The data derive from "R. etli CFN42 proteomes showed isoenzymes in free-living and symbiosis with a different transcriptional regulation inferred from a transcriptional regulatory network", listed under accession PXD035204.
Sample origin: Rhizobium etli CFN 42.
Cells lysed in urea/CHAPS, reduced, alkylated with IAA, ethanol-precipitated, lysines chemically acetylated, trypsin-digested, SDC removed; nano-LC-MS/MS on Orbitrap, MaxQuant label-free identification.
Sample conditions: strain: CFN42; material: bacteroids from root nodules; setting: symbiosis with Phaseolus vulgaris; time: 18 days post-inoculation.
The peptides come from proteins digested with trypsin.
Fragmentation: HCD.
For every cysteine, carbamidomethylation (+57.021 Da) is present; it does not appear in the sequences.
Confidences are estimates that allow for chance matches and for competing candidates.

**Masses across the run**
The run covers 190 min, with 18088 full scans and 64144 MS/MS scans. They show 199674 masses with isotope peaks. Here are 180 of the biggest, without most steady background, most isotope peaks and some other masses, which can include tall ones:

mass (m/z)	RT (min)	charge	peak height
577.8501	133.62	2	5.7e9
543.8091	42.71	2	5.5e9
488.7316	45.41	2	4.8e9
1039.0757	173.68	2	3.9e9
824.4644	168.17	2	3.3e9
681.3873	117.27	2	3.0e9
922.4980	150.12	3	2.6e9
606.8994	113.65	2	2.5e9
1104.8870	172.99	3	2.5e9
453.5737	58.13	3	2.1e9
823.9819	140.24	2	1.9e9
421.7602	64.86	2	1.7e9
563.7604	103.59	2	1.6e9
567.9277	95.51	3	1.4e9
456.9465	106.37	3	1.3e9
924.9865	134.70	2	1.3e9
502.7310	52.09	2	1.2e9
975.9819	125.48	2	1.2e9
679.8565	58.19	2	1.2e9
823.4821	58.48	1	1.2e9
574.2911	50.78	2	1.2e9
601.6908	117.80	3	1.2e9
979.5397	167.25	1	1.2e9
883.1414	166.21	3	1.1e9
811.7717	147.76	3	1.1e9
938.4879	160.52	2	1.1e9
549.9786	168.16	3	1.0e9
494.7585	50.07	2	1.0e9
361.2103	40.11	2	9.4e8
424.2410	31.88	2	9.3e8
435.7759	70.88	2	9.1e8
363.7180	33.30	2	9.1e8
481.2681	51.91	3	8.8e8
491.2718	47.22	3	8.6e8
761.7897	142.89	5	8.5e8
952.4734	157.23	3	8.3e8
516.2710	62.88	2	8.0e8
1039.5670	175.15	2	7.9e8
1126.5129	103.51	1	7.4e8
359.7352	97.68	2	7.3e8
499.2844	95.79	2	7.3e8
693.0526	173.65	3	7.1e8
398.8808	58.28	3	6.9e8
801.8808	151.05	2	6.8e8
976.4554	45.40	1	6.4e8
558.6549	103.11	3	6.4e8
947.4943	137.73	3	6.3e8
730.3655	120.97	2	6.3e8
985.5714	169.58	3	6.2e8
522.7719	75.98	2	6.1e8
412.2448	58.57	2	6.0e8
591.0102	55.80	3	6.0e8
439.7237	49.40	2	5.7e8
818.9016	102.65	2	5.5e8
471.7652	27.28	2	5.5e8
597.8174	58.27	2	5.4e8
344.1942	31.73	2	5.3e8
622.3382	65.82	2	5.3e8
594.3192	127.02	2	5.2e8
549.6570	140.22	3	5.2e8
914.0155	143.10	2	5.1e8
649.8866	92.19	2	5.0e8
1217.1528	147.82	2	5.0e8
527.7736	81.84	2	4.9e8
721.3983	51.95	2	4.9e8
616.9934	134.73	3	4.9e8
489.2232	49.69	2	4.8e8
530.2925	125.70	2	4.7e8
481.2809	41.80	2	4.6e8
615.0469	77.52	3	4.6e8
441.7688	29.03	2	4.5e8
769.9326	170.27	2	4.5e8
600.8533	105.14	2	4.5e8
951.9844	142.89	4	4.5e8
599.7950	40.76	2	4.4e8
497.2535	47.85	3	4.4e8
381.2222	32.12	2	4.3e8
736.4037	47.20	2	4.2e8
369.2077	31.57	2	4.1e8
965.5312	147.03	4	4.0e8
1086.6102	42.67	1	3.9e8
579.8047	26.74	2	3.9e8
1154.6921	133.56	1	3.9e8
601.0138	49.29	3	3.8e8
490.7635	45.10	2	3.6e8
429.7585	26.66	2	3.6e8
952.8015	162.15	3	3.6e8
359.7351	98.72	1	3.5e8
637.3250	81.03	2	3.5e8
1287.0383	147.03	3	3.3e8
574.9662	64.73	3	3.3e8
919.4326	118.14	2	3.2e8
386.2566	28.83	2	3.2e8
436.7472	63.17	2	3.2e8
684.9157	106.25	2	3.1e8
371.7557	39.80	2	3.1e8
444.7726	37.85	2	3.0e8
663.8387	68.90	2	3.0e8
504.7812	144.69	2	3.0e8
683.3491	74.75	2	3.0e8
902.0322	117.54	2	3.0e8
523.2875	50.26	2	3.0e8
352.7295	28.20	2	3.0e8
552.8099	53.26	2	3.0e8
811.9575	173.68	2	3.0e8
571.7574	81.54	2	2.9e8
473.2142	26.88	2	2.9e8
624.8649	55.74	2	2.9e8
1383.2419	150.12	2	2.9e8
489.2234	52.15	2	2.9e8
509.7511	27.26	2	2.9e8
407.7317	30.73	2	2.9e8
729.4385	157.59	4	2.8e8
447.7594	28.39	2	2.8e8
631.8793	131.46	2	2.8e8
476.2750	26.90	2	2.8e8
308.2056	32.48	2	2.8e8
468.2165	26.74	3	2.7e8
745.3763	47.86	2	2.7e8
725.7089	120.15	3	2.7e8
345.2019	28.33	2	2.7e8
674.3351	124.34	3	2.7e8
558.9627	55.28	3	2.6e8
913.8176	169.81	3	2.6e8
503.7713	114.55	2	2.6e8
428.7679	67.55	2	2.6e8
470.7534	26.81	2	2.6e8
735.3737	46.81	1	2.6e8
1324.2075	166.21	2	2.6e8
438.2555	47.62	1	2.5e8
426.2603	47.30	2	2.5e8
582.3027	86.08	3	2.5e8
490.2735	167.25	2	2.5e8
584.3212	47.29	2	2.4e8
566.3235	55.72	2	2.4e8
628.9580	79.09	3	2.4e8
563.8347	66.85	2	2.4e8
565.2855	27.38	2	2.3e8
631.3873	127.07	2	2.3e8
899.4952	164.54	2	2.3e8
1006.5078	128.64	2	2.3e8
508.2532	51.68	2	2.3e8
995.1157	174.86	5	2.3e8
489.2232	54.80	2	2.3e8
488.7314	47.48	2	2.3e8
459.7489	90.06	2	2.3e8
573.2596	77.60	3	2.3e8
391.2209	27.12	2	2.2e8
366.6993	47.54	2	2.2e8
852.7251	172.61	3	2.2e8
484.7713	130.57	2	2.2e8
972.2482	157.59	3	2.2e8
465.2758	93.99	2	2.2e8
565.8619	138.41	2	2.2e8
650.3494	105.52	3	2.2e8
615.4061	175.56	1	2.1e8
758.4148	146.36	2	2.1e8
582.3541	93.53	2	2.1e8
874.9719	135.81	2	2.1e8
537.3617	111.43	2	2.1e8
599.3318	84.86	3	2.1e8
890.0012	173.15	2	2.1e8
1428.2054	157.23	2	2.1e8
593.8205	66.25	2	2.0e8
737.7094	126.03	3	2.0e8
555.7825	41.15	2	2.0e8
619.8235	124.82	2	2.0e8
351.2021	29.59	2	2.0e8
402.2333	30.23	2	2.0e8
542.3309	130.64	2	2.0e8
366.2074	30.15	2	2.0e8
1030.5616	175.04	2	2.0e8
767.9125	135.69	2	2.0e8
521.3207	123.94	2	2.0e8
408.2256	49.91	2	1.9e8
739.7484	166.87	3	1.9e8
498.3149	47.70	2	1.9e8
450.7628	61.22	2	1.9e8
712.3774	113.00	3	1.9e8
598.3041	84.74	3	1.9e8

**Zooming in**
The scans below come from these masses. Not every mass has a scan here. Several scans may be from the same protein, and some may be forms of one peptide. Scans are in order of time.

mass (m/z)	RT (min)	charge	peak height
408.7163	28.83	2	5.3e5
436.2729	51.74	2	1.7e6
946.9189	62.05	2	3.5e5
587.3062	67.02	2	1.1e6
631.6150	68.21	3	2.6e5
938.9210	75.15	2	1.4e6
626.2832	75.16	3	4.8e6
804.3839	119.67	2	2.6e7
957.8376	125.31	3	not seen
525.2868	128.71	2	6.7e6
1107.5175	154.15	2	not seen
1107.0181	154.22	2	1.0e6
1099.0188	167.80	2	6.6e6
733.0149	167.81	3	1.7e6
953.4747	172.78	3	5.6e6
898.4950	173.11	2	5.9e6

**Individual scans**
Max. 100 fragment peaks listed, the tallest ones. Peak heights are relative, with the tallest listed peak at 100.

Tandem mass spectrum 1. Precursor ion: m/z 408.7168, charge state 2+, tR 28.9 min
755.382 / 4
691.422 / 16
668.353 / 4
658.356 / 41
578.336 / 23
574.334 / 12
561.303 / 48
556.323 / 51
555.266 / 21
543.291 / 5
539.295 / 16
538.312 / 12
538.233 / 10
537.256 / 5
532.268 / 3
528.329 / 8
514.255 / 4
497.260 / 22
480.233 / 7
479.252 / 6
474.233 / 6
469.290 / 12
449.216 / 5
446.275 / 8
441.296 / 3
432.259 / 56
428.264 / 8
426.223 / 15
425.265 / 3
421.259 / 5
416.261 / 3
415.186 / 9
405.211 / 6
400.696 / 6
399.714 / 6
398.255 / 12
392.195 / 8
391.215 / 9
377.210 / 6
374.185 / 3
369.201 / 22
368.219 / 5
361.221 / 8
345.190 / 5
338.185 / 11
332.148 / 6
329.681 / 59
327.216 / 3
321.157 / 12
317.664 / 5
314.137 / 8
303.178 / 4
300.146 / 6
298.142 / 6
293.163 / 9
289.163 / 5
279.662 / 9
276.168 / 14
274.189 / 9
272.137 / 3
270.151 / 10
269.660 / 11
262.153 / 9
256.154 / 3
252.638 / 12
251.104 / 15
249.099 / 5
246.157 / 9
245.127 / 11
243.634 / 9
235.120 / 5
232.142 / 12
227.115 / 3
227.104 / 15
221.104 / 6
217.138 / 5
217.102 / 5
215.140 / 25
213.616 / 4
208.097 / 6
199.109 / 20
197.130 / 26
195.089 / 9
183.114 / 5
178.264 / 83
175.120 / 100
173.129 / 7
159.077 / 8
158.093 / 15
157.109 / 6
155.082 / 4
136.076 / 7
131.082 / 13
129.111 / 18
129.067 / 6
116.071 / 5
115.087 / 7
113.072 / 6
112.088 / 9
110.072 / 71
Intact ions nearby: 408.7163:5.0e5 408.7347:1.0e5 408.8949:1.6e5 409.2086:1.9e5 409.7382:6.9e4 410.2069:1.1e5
Explained peaks: {"175.120": "y1 +R", "262.153": "y2 +S", "361.221": "y3 +V", "432.259": "y4 +A", "561.303": "y5 +E", "658.356": "y6 +P", "329.681": "y6++", "159.077": "b2 +GT", "157.109": "y1-H2O", "158.093": "y1-NH3", "245.127": "y2-NH3", "543.291": "y5-H2O", "131.082": "a2", "399.714": "prec-H2O++", "298.142": "int. PEA", "112.088": "R-NH3 immonium"}
Candidates, best first:
1. GTPEAVSR	strong, 95%

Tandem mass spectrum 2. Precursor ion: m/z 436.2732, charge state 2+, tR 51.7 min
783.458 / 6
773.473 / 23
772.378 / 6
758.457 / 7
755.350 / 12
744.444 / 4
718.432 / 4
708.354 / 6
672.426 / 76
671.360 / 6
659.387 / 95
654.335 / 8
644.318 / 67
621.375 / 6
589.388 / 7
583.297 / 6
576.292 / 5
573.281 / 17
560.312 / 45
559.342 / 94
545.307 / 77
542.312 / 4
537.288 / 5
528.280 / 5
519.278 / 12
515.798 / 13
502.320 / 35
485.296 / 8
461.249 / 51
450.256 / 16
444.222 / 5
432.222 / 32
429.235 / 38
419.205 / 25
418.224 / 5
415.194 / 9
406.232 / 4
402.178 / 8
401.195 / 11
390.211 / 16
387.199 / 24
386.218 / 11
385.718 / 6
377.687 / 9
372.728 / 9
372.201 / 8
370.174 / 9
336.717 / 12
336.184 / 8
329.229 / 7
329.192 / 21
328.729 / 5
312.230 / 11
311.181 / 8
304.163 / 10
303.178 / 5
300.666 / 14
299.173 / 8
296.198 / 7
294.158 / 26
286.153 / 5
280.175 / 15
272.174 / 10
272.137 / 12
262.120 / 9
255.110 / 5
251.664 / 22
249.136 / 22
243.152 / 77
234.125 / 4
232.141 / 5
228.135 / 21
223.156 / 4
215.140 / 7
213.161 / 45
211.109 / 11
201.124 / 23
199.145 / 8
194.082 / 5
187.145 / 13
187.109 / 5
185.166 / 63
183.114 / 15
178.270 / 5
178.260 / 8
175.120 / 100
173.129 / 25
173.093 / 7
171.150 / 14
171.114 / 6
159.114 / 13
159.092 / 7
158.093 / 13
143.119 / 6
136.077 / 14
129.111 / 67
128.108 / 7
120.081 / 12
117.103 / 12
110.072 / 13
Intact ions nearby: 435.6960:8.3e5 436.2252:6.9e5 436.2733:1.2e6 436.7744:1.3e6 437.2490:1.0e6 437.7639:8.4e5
Explained peaks: {"175.120": "y1 +R", "303.178": "y3 +GA", "390.211": "y4 +S", "461.249": "y5 +A", "659.387": "y7 +VV", "758.457": "y8 +V", "213.161": "b2 +LV", "312.230": "b3 +V", "158.093": "y1-NH3", "286.153": "y3-NH3", "372.201": "y4-H2O", "444.222": "y5-NH3", "542.312": "y6-H2O", "185.166": "a2"}
Candidates, best first:
1. LVVVASGAR	very strong, 99%

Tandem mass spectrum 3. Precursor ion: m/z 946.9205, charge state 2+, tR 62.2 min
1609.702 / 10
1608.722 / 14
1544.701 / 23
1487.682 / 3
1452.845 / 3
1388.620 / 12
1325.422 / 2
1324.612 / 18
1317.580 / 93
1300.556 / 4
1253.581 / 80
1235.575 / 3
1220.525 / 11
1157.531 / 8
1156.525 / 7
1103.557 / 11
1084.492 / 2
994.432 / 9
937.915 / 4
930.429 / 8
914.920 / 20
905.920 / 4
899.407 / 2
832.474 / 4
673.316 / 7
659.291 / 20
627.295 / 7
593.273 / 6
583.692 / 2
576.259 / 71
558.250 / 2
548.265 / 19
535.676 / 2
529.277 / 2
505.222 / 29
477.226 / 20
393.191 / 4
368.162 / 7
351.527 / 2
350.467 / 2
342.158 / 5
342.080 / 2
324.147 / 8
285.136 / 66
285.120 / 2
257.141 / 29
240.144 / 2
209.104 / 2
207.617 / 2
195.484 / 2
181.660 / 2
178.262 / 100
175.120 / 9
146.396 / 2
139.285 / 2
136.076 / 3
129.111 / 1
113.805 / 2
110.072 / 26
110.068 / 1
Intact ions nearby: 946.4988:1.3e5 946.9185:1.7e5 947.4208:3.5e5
Explained peaks: {"175.120": "y1 +R", "393.191": "y3 +M[+15.9949]A", "593.273": "y5 +AE", "994.432": "y9", "1220.525": "y11 +PE", "1317.580": "y12 +P", "659.291": "y12++", "1388.620": "y13 +A", "285.136": "b2 +HF", "342.158": "b3 +G", "505.222": "b4 +Y", "576.259": "b5 +A", "673.316": "b6 +P", "899.407": "b8 +PE", "1084.492": "b10 +GQ", "1300.556": "b12 +SE", "529.277": "y5-CH4SO", "930.429": "y9-CH4SO", "1156.525": "y11-CH4SO", "1253.581": "y12-CH4SO", "627.295": "y12-CH4SO++", "1324.612": "y13-CH4SO", "1487.682": "y14-CH4SO", "1544.701": "y15-CH4SO", "324.147": "b3-H2O", "558.250": "b5-H2O", "257.141": "a2", "477.226": "a4", "548.265": "a5", "914.920": "prec-CH4SO++", "937.915": "prec-H2O++", "368.162": "int. FGY", "110.072": "H immonium", "136.076": "Y immonium", "1157.531": "y11-CH4SO iso1"}
Candidates, best first:
1. HFGYAPPEGQSEAEM[+15.9949]AR	very strong, 99%

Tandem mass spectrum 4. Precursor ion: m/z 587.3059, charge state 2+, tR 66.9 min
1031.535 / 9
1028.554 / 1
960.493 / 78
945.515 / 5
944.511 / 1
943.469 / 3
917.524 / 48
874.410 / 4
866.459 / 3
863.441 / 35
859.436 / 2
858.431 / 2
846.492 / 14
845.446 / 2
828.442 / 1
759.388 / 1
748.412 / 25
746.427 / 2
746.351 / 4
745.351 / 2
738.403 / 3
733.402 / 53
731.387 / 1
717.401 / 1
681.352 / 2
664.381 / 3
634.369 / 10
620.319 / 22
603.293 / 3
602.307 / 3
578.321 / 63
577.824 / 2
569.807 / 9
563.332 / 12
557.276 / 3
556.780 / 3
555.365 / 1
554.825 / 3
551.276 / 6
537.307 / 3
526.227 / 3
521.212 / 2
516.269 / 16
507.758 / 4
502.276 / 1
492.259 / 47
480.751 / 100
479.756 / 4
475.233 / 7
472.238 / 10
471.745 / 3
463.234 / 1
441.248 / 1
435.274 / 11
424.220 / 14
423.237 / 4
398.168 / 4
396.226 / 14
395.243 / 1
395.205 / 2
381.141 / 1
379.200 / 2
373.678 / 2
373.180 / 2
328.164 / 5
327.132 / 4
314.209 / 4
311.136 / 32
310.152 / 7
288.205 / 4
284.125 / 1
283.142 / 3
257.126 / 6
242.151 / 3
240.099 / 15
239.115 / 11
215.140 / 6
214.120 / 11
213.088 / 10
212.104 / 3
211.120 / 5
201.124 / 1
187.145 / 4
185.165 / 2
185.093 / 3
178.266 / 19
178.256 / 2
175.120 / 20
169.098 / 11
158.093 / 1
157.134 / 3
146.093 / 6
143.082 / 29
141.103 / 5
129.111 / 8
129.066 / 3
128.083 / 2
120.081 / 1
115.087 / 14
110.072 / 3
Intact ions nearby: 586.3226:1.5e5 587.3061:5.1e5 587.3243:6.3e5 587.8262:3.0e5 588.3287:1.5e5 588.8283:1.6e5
Explained peaks: {"175.120": "y1 +R", "288.205": "y2 +I", "435.274": "y3 +F", "563.332": "y4 +Q", "634.369": "y5 +A", "748.412": "y6 +N", "863.441": "y7 +D", "960.493": "y8 +P", "480.751": "y8++", "1031.535": "y9 +A", "516.269": "y9++", "143.082": "b2 +AA", "214.120": "b3 +A", "158.093": "y1-NH3", "731.387": "y6-NH3", "943.469": "y8-NH3", "471.745": "y8-H2O++", "472.238": "y8-NH3++", "507.758": "y9-NH3++", "115.087": "a2", "141.103": "int. AP-CO", "169.098": "int. AP", "185.093": "int. PD-CO", "213.088": "int. PD", "284.125": "int. APD", "327.132": "int. PDN", "398.168": "int. APDN", "526.227": "int. PDNAQ", "120.081": "F immonium"}
Candidates, best first:
1. AAAPDNAQFIR	very strong, 99%
Looks chimeric with: QQAILQPGYR, charge 2, m/z 587.32; its peaks: b2 257.126, b3 328.164, y3 395.205, b4 441.248, y4 492.259, y5 620.319, y6 733.402, y7 846.492, y8 917.524

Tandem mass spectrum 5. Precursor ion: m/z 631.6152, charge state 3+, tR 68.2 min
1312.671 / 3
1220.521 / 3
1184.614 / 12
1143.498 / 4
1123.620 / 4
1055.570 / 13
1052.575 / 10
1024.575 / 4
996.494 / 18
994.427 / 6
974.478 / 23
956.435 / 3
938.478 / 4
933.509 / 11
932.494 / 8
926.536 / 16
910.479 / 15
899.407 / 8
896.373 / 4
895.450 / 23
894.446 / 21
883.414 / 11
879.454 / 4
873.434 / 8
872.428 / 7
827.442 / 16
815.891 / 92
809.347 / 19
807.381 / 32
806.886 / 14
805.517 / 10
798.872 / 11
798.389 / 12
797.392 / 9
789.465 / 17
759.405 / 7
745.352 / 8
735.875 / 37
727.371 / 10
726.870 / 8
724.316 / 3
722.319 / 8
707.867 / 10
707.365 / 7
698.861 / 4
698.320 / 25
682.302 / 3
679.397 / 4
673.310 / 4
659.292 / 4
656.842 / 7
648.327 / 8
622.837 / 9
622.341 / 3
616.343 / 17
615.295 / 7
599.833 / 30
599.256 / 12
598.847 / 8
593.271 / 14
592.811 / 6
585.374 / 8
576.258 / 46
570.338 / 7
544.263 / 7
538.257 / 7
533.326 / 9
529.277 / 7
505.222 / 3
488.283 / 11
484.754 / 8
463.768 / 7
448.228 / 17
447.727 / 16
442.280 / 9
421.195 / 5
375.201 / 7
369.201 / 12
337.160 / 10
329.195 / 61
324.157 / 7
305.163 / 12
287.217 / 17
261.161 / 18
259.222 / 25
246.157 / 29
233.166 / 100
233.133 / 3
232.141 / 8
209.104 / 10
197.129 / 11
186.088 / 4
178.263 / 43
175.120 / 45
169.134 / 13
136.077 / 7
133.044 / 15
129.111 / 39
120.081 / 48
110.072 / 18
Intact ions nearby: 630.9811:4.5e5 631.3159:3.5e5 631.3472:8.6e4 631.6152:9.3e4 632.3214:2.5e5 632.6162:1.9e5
The same neutral mass as scan 3, at another charge, but 6 min later. The peaks in common include scan 3's b5, b6, b8, y1, y5, y9, y11 and y12++.
Explained peaks: {"175.120": "y1 +R", "246.157": "y2 +A", "593.271": "y5 +AEM[+15.9949]", "722.319": "y6 +E", "809.347": "y7 +S", "994.427": "y9 +GQ", "1220.521": "y11 +PE", "659.292": "y12++ +P", "505.222": "b4", "576.258": "b5 +A", "673.310": "b6 +P", "337.160": "b6++", "899.407": "b8 +PE", "956.435": "b9 +G", "329.195": "y3-CH4SO", "529.277": "y5-CH4SO", "745.352": "y7-CH4SO", "110.072": "H immonium", "120.081": "F immonium", "136.077": "Y immonium"}
Candidates, best first:
1. HFGYAPPEGQSEAEM[+15.9949]AR	very strong, 98%

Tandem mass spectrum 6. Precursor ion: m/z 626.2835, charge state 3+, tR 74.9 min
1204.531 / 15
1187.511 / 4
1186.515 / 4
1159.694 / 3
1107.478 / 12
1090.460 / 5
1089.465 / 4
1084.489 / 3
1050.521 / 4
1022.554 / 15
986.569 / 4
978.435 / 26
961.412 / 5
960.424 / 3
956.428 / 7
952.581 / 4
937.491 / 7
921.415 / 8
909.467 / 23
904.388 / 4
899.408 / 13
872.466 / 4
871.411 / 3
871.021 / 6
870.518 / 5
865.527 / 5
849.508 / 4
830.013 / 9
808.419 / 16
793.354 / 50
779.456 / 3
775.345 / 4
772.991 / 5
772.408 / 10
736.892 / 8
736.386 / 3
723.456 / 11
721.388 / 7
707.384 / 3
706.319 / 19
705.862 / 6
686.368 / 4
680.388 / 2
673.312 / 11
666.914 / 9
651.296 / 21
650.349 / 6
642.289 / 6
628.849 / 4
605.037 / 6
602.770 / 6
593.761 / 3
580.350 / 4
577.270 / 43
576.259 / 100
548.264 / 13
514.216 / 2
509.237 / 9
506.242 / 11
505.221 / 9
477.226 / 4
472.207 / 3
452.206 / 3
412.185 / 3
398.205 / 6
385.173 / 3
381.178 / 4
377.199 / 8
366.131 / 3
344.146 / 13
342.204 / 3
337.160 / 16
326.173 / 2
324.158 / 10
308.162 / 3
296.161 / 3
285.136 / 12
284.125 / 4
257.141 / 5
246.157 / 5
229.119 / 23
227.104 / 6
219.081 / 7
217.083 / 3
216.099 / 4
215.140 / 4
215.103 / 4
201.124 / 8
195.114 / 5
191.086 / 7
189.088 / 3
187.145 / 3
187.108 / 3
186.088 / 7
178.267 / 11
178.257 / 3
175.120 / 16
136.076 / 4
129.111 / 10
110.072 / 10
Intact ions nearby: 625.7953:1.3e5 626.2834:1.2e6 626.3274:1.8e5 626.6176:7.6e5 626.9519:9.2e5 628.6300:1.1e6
Compared with scan 5, the neutral mass is about 16.00 Da lighter. The peaks in common include scan 5's b4, b5, b6, b6++, b8, b9, y1 and y2. Moved by the same mass, divided by the ion's charge: scan 5's y6 to 706.319, y7 to 793.354, y9 to 978.435, y11 to 1204.531, y12++ to 651.296.
Explained peaks: {"175.120": "y1 +R", "246.157": "y2 +A", "377.199": "y3 +M", "506.242": "y4 +E", "706.319": "y6 +EA", "793.354": "y7 +S", "921.415": "y8 +Q", "978.435": "y9 +G", "1107.478": "y10 +E", "1204.531": "y11 +P", "602.770": "y11++", "651.296": "y12++ +P", "285.136": "b2 +HF", "505.221": "b4 +GY", "576.259": "b5 +A", "673.312": "b6 +P", "337.160": "b6++", "899.408": "b8 +PE", "956.428": "b9 +G", "1084.489": "b10 +Q", "775.345": "y7-H2O", "904.388": "y8-NH3", "452.206": "y8-H2O++", "960.424": "y9-H2O", "961.412": "y9-NH3", "1089.465": "y10-H2O", "1090.460": "y10-NH3", "1186.515": "y11-H2O", "1187.511": "y11-NH3", "593.761": "y11-H2O++", "642.289": "y12-H2O++", "257.141": "a2", "477.226": "a4", "548.264": "a5", "871.411": "a8", "186.088": "int. GQ", "189.088": "int. SE-CO", "195.114": "int. PP", "216.099": "int. QS", "217.083": "int. SE", "227.104": "int. PE", "284.125": "int. PEG", "324.158": "int. PPE", "381.178": "int. PPEG", "412.185": "int. PEGQ", "509.237": "int. PPEGQ", "110.072": "H immonium", "136.076": "Y immonium"}
Candidates, best first:
1. HFGYAPPEGQSEAEMAR	very strong, 99%

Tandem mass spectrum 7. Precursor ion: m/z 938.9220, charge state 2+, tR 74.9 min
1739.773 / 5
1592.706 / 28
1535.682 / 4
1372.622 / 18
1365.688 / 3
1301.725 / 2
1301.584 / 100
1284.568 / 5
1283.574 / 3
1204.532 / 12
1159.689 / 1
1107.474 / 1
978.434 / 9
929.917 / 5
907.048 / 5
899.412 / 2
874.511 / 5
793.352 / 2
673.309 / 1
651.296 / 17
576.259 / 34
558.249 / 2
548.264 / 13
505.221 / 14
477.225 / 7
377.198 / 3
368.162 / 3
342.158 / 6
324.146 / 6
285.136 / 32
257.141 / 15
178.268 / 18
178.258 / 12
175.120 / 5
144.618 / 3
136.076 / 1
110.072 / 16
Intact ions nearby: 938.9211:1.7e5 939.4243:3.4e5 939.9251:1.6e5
The same neutral mass as scan 6, in a different charge state and at about the same time. Shared peaks include that scan's b8, y1, y3, y7, y9, y10, y11 and y12++.
Explained peaks: {"175.120": "y1 +R", "377.198": "y3 +MA", "793.352": "y7", "978.434": "y9 +GQ", "1107.474": "y10 +E", "1204.532": "y11 +P", "1301.584": "y12 +P", "651.296": "y12++", "1372.622": "y13 +A", "1535.682": "y14 +Y", "1592.706": "y15 +G", "1739.773": "y16 +F", "285.136": "b2 +HF", "342.158": "b3 +G", "505.221": "b4 +Y", "576.259": "b5 +A", "673.309": "b6 +P", "899.412": "b8 +PE", "1283.574": "y12-H2O", "1284.568": "y12-NH3", "324.146": "b3-H2O", "558.249": "b5-H2O", "257.141": "a2", "477.225": "a4", "548.264": "a5", "929.917": "prec-H2O++", "368.162": "int. FGY", "110.072": "H immonium", "136.076": "Y immonium"}
Candidates, best first:
1. HFGYAPPEGQSEAEMAR	very strong, 99%

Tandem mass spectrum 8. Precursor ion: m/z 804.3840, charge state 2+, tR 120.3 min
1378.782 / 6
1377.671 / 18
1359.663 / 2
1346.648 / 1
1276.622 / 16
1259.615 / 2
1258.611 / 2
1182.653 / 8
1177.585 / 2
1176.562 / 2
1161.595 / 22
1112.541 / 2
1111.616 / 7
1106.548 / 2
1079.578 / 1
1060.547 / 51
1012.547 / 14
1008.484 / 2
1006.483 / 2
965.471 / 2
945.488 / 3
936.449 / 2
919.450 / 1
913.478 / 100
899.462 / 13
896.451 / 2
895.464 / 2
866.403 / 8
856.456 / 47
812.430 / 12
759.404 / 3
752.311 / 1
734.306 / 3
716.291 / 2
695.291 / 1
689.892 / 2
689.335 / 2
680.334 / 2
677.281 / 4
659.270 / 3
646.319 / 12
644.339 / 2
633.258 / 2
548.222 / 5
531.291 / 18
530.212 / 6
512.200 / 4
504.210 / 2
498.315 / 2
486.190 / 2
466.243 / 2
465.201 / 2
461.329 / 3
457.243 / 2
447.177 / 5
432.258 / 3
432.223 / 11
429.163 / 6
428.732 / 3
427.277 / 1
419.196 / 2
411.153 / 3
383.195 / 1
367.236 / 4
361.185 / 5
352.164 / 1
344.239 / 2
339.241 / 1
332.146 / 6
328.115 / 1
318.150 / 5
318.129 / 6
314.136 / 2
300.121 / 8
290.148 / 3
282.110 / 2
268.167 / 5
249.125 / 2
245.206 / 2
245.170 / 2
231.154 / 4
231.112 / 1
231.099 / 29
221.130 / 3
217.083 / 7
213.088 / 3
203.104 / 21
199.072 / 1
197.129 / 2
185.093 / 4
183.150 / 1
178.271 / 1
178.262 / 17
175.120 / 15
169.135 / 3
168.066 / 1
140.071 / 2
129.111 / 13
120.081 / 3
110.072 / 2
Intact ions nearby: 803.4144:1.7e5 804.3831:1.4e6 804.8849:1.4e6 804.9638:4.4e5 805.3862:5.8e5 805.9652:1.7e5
Explained peaks: {"175.120": "y1 +R", "290.148": "y2 +D", "361.185": "y3 +A", "432.223": "y4 +A", "531.291": "y5 +V", "646.319": "y6 +D", "759.404": "y7 +I", "856.456": "y8 +P", "428.732": "y8++", "913.478": "y9 +G", "457.243": "y9++", "1060.547": "y10 +F", "1161.595": "y11 +T", "1276.622": "y12 +D", "1377.671": "y13 +T", "689.335": "y13++", "231.099": "b2 +TE", "332.146": "b3 +T", "447.177": "b4 +D", "548.222": "b5 +T", "695.291": "b6 +F", "752.311": "b7 +G", "895.464": "y9-H2O", "896.451": "y9-NH3", "1258.611": "y12-H2O", "1359.663": "y13-H2O", "680.334": "y13-H2O++", "213.088": "b2-H2O", "314.136": "b3-H2O", "429.163": "b4-H2O", "530.212": "b5-H2O", "677.281": "b6-H2O", "734.306": "b7-H2O", "203.104": "a2", "199.072": "int. TD-H2O", "217.083": "int. TD", "221.130": "int. TF-CO", "231.112": "int. TF-H2O", "249.125": "int. TF", "268.167": "int. GPI", "300.121": "int. TDT-H2O", "318.129": "int. TDT", "383.195": "int. GPID", "465.201": "int. TDTF", "120.081": "F immonium", "1259.615": "y12-H2O iso1"}
Candidates, best first:
1. TETDTFGPIDVAADR	very strong, 99%

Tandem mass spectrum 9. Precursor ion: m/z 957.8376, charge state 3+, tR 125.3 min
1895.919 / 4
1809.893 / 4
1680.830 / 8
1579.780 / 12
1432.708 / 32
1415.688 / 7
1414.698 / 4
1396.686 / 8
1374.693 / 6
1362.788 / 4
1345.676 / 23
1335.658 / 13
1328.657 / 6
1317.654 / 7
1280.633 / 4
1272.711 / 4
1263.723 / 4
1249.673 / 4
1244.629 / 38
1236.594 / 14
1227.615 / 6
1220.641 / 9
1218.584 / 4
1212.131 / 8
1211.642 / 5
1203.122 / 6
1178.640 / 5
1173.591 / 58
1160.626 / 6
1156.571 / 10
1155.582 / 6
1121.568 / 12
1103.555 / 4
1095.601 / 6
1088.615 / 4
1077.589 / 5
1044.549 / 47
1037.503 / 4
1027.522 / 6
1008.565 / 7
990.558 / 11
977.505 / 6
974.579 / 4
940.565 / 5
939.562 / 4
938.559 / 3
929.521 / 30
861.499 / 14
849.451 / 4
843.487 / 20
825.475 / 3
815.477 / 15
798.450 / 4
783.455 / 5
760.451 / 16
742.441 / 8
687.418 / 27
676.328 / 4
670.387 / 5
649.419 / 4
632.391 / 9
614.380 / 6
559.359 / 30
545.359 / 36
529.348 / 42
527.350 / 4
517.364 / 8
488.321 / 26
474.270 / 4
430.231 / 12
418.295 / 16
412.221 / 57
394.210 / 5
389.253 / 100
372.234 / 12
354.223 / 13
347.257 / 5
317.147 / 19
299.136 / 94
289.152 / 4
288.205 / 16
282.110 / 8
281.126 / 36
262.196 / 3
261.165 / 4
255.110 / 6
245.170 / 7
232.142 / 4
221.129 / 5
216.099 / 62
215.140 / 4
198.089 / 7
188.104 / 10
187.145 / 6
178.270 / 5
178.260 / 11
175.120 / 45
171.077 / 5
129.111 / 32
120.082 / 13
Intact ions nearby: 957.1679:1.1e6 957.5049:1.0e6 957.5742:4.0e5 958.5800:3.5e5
Explained peaks: none
Candidates, best first: no reliable match

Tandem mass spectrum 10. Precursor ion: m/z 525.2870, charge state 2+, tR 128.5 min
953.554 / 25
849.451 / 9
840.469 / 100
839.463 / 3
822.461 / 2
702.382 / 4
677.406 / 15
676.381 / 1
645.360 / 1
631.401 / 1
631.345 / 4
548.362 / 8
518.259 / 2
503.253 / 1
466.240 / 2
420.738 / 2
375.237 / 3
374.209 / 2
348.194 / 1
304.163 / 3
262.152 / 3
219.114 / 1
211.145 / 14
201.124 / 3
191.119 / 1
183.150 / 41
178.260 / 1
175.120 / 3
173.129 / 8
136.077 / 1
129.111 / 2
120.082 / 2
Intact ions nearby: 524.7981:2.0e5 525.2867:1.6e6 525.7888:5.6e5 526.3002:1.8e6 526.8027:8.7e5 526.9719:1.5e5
Explained peaks: {"175.120": "y1 +R", "304.163": "y2 +E", "518.259": "y4 +VD", "631.345": "y5 +L", "702.382": "y6 +A", "849.451": "y7 +F", "201.124": "b2 +SI", "348.194": "b3 +F", "173.129": "a2", "120.082": "F immonium"}
Candidates, best first:
1. SIFALVDER	strong, 90%

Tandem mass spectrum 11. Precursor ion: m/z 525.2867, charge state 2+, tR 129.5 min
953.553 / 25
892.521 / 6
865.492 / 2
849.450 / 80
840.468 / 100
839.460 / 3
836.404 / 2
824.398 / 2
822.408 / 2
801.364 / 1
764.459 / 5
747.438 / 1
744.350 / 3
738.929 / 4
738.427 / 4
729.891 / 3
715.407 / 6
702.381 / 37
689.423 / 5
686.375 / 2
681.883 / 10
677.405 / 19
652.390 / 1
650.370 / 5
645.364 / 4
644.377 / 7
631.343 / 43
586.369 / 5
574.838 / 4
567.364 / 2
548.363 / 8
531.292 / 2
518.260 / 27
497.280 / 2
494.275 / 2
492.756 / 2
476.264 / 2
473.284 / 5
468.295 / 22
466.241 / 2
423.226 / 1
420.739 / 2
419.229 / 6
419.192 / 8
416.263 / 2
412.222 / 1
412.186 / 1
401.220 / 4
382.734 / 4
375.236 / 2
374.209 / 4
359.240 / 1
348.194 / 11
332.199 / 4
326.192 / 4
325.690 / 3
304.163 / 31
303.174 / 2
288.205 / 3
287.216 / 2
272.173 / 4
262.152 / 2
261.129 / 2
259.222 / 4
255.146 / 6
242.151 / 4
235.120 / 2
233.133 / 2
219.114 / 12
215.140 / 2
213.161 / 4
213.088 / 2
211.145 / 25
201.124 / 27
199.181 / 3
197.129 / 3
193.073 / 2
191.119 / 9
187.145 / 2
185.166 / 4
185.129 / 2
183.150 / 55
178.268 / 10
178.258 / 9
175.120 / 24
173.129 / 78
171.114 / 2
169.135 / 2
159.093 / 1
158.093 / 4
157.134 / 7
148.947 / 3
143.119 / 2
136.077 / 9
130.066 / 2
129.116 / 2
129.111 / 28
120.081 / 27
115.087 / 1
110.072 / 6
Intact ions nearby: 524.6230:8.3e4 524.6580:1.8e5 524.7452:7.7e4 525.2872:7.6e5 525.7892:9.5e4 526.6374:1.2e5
Same precursor as scan 10. Recurring here: scan 10's b2, b3, y1, y2, y4, y5, y6 and y7.
Explained peaks: {"175.120": "y1 +R", "304.163": "y2 +E", "419.192": "y3 +D", "518.260": "y4 +V", "631.343": "y5 +L", "702.381": "y6 +A", "849.450": "y7 +F", "201.124": "b2 +SI", "348.194": "b3 +F", "419.229": "b4 +A", "158.093": "y1-NH3", "401.220": "b4-H2O", "173.129": "a2", "157.134": "int. AL-CO", "185.129": "int. AL", "185.166": "int. LV-CO", "191.119": "int. FA-CO", "213.161": "int. LV", "219.114": "int. FA", "332.199": "int. IFA", "120.081": "F immonium"}
Candidates, best first:
1. SIFALVDER	very strong, 99%

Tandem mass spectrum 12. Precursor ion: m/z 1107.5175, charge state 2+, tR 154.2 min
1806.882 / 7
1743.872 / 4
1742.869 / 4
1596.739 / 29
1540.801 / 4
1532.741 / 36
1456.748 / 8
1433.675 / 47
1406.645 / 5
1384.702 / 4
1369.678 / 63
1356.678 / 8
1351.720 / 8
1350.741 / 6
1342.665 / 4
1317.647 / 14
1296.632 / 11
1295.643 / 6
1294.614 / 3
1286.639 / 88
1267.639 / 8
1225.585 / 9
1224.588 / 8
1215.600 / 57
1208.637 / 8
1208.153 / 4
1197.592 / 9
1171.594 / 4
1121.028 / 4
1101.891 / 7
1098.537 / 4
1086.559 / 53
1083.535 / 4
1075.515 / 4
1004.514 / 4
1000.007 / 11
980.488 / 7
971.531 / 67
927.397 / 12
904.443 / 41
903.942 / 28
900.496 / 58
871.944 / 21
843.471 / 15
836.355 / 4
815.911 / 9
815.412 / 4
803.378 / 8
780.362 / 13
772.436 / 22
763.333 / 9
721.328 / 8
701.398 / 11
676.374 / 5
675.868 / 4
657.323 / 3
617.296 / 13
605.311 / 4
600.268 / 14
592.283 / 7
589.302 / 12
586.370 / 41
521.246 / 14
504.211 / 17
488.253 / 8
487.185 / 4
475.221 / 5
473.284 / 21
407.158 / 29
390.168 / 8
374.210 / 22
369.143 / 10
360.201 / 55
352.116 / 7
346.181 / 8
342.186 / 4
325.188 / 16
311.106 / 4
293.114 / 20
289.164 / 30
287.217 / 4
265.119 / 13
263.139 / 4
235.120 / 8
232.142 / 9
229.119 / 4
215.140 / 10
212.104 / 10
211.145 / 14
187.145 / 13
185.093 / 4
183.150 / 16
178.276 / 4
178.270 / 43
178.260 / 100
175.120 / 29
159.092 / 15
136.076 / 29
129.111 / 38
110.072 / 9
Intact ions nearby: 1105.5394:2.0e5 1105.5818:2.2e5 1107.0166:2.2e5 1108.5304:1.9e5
Explained peaks: {"175.120": "y1 +R", "232.142": "y2 +G", "289.164": "y3 +G", "360.201": "y4 +A", "473.284": "y5 +I", "586.370": "y6 +L", "701.398": "y7 +D", "772.436": "y8 +A", "843.471": "y9 +A", "900.496": "y10 +G", "971.531": "y11 +A", "1086.559": "y12 +D", "1215.600": "y13 +E", "1286.639": "y14 +A", "1433.675": "y15 +M[+15.9949]", "1596.739": "y16 +Y", "1806.882": "y18 +PL", "903.942": "y18++", "293.114": "b2 +YE", "407.158": "b3 +N", "504.211": "b4 +P", "617.296": "b5 +L", "780.362": "b6 +Y", "927.397": "b7 +M[+15.9949]", "1197.592": "y13-H2O", "1369.678": "y15-CH4SO", "1532.741": "y16-CH4SO", "1742.869": "y18-CH4SO", "871.944": "y18-CH4SO++", "487.185": "b4-NH3", "600.268": "b5-NH3", "763.333": "b6-NH3", "265.119": "a2", "589.302": "a5", "183.150": "int. PL-CO", "211.145": "int. PL", "212.104": "int. NP", "229.119": "int. DL", "311.106": "int. YM[+15.9949]", "325.188": "int. NPL", "374.210": "int. PLY", "488.253": "int. NPLY", "521.246": "int. PLYM[+15.9949]", "592.283": "int. PLYM[+15.9949]A", "721.328": "int. PLYM[+15.9949]AE", "136.076": "Y immonium", "904.443": "y18++ iso1", "1743.872": "y18-CH4SO iso1"}
Candidates, best first:
1. YENPLYM[+15.9949]AEDAGAADLIAGGR with an M+1 precursor	very strong, 99%

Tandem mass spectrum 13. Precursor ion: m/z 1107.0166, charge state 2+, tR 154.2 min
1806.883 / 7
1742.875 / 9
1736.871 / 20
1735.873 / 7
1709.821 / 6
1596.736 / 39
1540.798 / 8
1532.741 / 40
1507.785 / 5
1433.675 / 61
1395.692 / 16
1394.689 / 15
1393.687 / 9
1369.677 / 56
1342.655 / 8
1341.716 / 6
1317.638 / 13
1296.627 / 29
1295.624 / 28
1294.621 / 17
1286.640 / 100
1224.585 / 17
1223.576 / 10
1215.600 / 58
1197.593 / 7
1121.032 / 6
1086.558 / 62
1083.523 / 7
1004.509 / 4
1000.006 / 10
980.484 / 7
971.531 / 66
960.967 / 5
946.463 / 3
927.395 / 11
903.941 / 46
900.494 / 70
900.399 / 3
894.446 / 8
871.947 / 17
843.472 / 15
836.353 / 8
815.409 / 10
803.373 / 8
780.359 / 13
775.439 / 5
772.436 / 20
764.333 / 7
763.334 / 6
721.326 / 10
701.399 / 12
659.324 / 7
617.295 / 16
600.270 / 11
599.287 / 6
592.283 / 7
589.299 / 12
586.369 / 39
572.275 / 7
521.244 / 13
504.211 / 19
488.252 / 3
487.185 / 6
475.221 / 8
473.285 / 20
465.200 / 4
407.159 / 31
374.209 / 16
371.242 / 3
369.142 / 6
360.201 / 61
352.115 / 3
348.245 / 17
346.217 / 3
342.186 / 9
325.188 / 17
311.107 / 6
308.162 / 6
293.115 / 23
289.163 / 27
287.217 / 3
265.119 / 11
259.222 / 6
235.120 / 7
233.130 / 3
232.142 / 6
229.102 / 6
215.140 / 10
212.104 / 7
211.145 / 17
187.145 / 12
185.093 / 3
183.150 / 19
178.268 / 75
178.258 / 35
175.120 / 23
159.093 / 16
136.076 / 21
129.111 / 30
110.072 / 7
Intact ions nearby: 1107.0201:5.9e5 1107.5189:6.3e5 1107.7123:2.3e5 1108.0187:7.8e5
Explained peaks: {"175.120": "y1 +R", "232.142": "y2 +G", "289.163": "y3 +G", "360.201": "y4 +A", "473.285": "y5 +I", "586.369": "y6 +L", "701.399": "y7 +D", "772.436": "y8 +A", "843.472": "y9 +A", "900.494": "y10 +G", "971.531": "y11 +A", "1086.558": "y12 +D", "1215.600": "y13 +E", "1286.640": "y14 +A", "1433.675": "y15 +M[+15.9949]", "1596.736": "y16 +Y", "1709.821": "y17 +L", "1806.883": "y18 +P", "903.941": "y18++", "960.967": "y19++ +N", "293.115": "b2 +YE", "407.159": "b3 +N", "504.211": "b4 +P", "617.295": "b5 +L", "780.359": "b6 +Y", "927.395": "b7 +M[+15.9949]", "1197.593": "y13-H2O", "1369.677": "y15-CH4SO", "1532.741": "y16-CH4SO", "1742.875": "y18-CH4SO", "871.947": "y18-CH4SO++", "487.185": "b4-NH3", "599.287": "b5-H2O", "600.270": "b5-NH3", "763.334": "b6-NH3", "265.119": "a2", "589.299": "a5", "183.150": "int. PL-CO", "211.145": "int. PL", "212.104": "int. NP", "311.107": "int. YM[+15.9949]", "325.188": "int. NPL", "374.209": "int. PLY", "488.252": "int. NPLY", "521.244": "int. PLYM[+15.9949]", "592.283": "int. PLYM[+15.9949]A", "721.326": "int. PLYM[+15.9949]AE", "136.076": "Y immonium"}
Candidates, best first:
1. YENPLYM[+15.9949]AEDAGAADLIAGGR	very strong, 99%

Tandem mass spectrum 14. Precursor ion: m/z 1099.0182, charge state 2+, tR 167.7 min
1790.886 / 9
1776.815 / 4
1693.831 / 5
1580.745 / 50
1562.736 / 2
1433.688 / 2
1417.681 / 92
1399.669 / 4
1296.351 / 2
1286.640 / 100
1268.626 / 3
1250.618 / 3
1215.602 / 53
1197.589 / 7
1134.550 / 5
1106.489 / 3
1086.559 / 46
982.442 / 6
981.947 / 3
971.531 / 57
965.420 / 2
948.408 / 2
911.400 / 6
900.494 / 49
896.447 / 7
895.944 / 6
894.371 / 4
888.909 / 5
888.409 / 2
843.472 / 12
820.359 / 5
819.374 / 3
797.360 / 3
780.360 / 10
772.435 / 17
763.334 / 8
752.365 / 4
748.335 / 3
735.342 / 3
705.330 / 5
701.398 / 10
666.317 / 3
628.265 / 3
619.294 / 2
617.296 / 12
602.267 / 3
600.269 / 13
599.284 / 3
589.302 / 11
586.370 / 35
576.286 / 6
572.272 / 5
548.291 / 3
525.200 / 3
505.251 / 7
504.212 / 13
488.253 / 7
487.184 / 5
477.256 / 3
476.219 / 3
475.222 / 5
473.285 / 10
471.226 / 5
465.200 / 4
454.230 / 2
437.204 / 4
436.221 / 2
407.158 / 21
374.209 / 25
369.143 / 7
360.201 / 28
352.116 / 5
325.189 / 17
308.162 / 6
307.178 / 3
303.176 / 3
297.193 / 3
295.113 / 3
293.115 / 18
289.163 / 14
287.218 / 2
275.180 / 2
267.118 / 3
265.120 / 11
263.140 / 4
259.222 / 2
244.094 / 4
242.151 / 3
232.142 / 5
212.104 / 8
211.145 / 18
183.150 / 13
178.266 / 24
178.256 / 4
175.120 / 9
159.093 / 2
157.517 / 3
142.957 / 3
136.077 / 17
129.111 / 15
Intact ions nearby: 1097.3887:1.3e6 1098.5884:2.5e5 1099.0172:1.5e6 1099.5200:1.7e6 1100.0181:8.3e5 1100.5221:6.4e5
Compared with scan 13, the neutral mass is about 16.00 Da lighter. The peaks in common include scan 13's y7, y8, y9, y10, y11, y12, y13 and y14. Moved by the same mass: scan 13's b7 to 911.400, y15 to 1417.681, y16 to 1580.745, y17 to 1693.831, y18 to 1790.886.
Explained peaks: {"175.120": "y1 +R", "232.142": "y2 +G", "289.163": "y3 +G", "360.201": "y4 +A", "473.285": "y5 +I", "586.370": "y6 +L", "701.398": "y7 +D", "772.435": "y8 +A", "843.472": "y9 +A", "900.494": "y10 +G", "971.531": "y11 +A", "1086.559": "y12 +D", "1215.602": "y13 +E", "1286.640": "y14 +A", "1417.681": "y15 +M", "1580.745": "y16 +Y", "1693.831": "y17 +L", "1790.886": "y18 +P", "895.944": "y18++", "293.115": "b2 +YE", "407.158": "b3 +N", "504.212": "b4 +P", "617.296": "b5 +L", "780.360": "b6 +Y", "911.400": "b7 +M", "982.442": "b8 +A", "1197.589": "y13-H2O", "1268.626": "y14-H2O", "1399.669": "y15-H2O", "1562.736": "y16-H2O", "487.184": "b4-NH3", "599.284": "b5-H2O", "600.269": "b5-NH3", "763.334": "b6-NH3", "894.371": "b7-NH3", "965.420": "b8-NH3", "265.120": "a2", "476.219": "a4", "589.302": "a5", "752.365": "a6", "183.150": "int. PL-CO", "211.145": "int. PL", "212.104": "int. NP", "242.151": "int. IAG", "244.094": "int. EN", "267.118": "int. YM-CO", "295.113": "int. YM", "325.189": "int. NPL", "374.209": "int. PLY", "454.230": "int. ENPL", "488.253": "int. NPLY", "505.251": "int. PLYM", "576.286": "int. PLYMA", "705.330": "int. PLYMAE", "136.077": "Y immonium", "896.447": "y18++ iso1"}
Candidates, best first:
1. YENPLYMAEDAGAADLIAGGR	very strong, 99%

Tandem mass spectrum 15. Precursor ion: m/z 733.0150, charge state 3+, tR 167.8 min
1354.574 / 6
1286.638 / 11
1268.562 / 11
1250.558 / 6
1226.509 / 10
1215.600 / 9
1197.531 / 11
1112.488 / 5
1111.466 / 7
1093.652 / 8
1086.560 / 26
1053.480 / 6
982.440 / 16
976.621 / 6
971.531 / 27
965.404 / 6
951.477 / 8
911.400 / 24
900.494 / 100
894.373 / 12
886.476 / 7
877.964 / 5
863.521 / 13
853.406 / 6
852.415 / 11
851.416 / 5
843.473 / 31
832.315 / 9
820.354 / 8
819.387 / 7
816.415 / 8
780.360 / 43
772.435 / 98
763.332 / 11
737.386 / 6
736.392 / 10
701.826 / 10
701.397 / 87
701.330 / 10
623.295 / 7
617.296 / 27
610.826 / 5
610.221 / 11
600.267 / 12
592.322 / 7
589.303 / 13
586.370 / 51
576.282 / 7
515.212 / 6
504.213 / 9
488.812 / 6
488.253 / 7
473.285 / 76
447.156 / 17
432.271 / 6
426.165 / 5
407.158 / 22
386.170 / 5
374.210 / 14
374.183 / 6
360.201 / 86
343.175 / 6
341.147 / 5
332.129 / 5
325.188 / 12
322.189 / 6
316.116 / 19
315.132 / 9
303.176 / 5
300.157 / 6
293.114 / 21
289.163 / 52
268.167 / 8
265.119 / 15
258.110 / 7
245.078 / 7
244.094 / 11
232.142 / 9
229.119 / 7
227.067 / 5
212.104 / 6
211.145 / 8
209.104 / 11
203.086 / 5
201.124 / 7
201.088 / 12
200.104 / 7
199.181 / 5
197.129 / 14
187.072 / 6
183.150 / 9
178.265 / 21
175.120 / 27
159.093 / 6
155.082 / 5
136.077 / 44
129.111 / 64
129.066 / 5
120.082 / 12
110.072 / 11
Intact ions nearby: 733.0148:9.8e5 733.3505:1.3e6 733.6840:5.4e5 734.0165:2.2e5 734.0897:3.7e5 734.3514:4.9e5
The same neutral mass as scan 14, at another charge and at about the same time. Shared peaks include that scan's y7, y8, y9, y10, y11, y12, y13 and y14.
Explained peaks: {"175.120": "y1 +R", "232.142": "y2 +G", "289.163": "y3 +G", "360.201": "y4 +A", "473.285": "y5 +I", "586.370": "y6 +L", "701.397": "y7 +D", "772.435": "y8 +A", "843.473": "y9 +A", "900.494": "y10 +G", "971.531": "y11 +A", "1086.560": "y12 +D", "1215.600": "y13 +E", "1286.638": "y14 +A", "293.114": "b2 +YE", "407.158": "b3 +N", "504.213": "b4 +P", "617.296": "b5 +L", "780.360": "b6 +Y", "911.400": "b7 +M", "982.440": "b8 +A", "1226.509": "b10 +ED", "1354.574": "b12 +AG", "343.175": "y4-NH3", "600.267": "b5-NH3", "763.332": "b6-NH3", "894.373": "b7-NH3", "965.404": "b8-NH3", "265.119": "a2", "589.303": "a5", "129.066": "int. AG", "183.150": "int. PL-CO", "187.072": "int. DA", "200.104": "int. AGA", "201.088": "int. AE", "201.124": "int. DL-CO", "203.086": "int. MA", "211.145": "int. PL", "212.104": "int. NP", "227.067": "int. ED-H2O", "229.119": "int. DL", "244.094": "int. EN", "245.078": "int. ED", "258.110": "int. AAD", "300.157": "int. ADL", "315.132": "int. DAGA", "316.116": "int. AED", "325.188": "int. NPL", "332.129": "int. MAE", "341.147": "int. ENP", "374.210": "int. PLY", "447.156": "int. MAED", "488.253": "int. NPLY", "136.077": "Y immonium"}
Candidates, best first:
1. YENPLYMAEDAGAADLIAGGR	very strong, 99%

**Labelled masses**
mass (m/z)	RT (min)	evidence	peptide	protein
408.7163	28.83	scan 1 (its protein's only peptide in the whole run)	GTPEAVSR	znuC (rests on one peptide)
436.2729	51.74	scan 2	LVVVASGAR	matB
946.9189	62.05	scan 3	HFGYAPPEGQSEAEM[+15.9949]AR	Probable alkanal monooxygenase (Bacterial liciferase alpha chain) like protein (Q2K6U0)
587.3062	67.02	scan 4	AAAPDNAQFIR	matB
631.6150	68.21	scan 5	HFGYAPPEGQSEAEM[+15.9949]AR	Probable alkanal monooxygenase (Bacterial liciferase alpha chain) like protein (Q2K6U0)
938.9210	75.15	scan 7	HFGYAPPEGQSEAEMAR	Probable alkanal monooxygenase (Bacterial liciferase alpha chain) like protein (Q2K6U0)
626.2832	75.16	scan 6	HFGYAPPEGQSEAEMAR	Probable alkanal monooxygenase (Bacterial liciferase alpha chain) like protein (Q2K6U0)
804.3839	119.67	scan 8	TETDTFGPIDVAADR	fumC
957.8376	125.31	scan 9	not assigned	-
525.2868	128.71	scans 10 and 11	SIFALVDER	Probable alkanal monooxygenase (Bacterial liciferase alpha chain) like protein (Q2K6U0)
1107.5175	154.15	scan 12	YENPLYM[+15.9949]AEDAGAADLIAGGR with an M+1 precursor	Probable alkanal monooxygenase (Bacterial liciferase alpha chain) like protein (Q2K6U0)
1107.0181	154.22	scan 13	YENPLYM[+15.9949]AEDAGAADLIAGGR	Probable alkanal monooxygenase (Bacterial liciferase alpha chain) like protein (Q2K6U0)
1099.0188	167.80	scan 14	YENPLYMAEDAGAADLIAGGR	Probable alkanal monooxygenase (Bacterial liciferase alpha chain) like protein (Q2K6U0)
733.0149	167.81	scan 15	YENPLYMAEDAGAADLIAGGR	Probable alkanal monooxygenase (Bacterial liciferase alpha chain) like protein (Q2K6U0)
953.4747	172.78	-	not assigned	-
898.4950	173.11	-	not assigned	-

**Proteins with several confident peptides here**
- Scans 2 and 4: 2 peptides of 3-methylmercaptopropionyl-CoA ligase (matB, Q2KBQ4). These scans cover residues 3-13 and 94-102 of its 496 residues.
- Scans 3, 5, 6, 7, 10, 11, 12, 13, 14 and 15: 3 peptides of Probable alkanal monooxygenase (Bacterial liciferase alpha chain) like protein (RHE_CH02675, Q2K6U0). These scans cover residues 84-104, 123-139 and 248-256 of its 340 residues.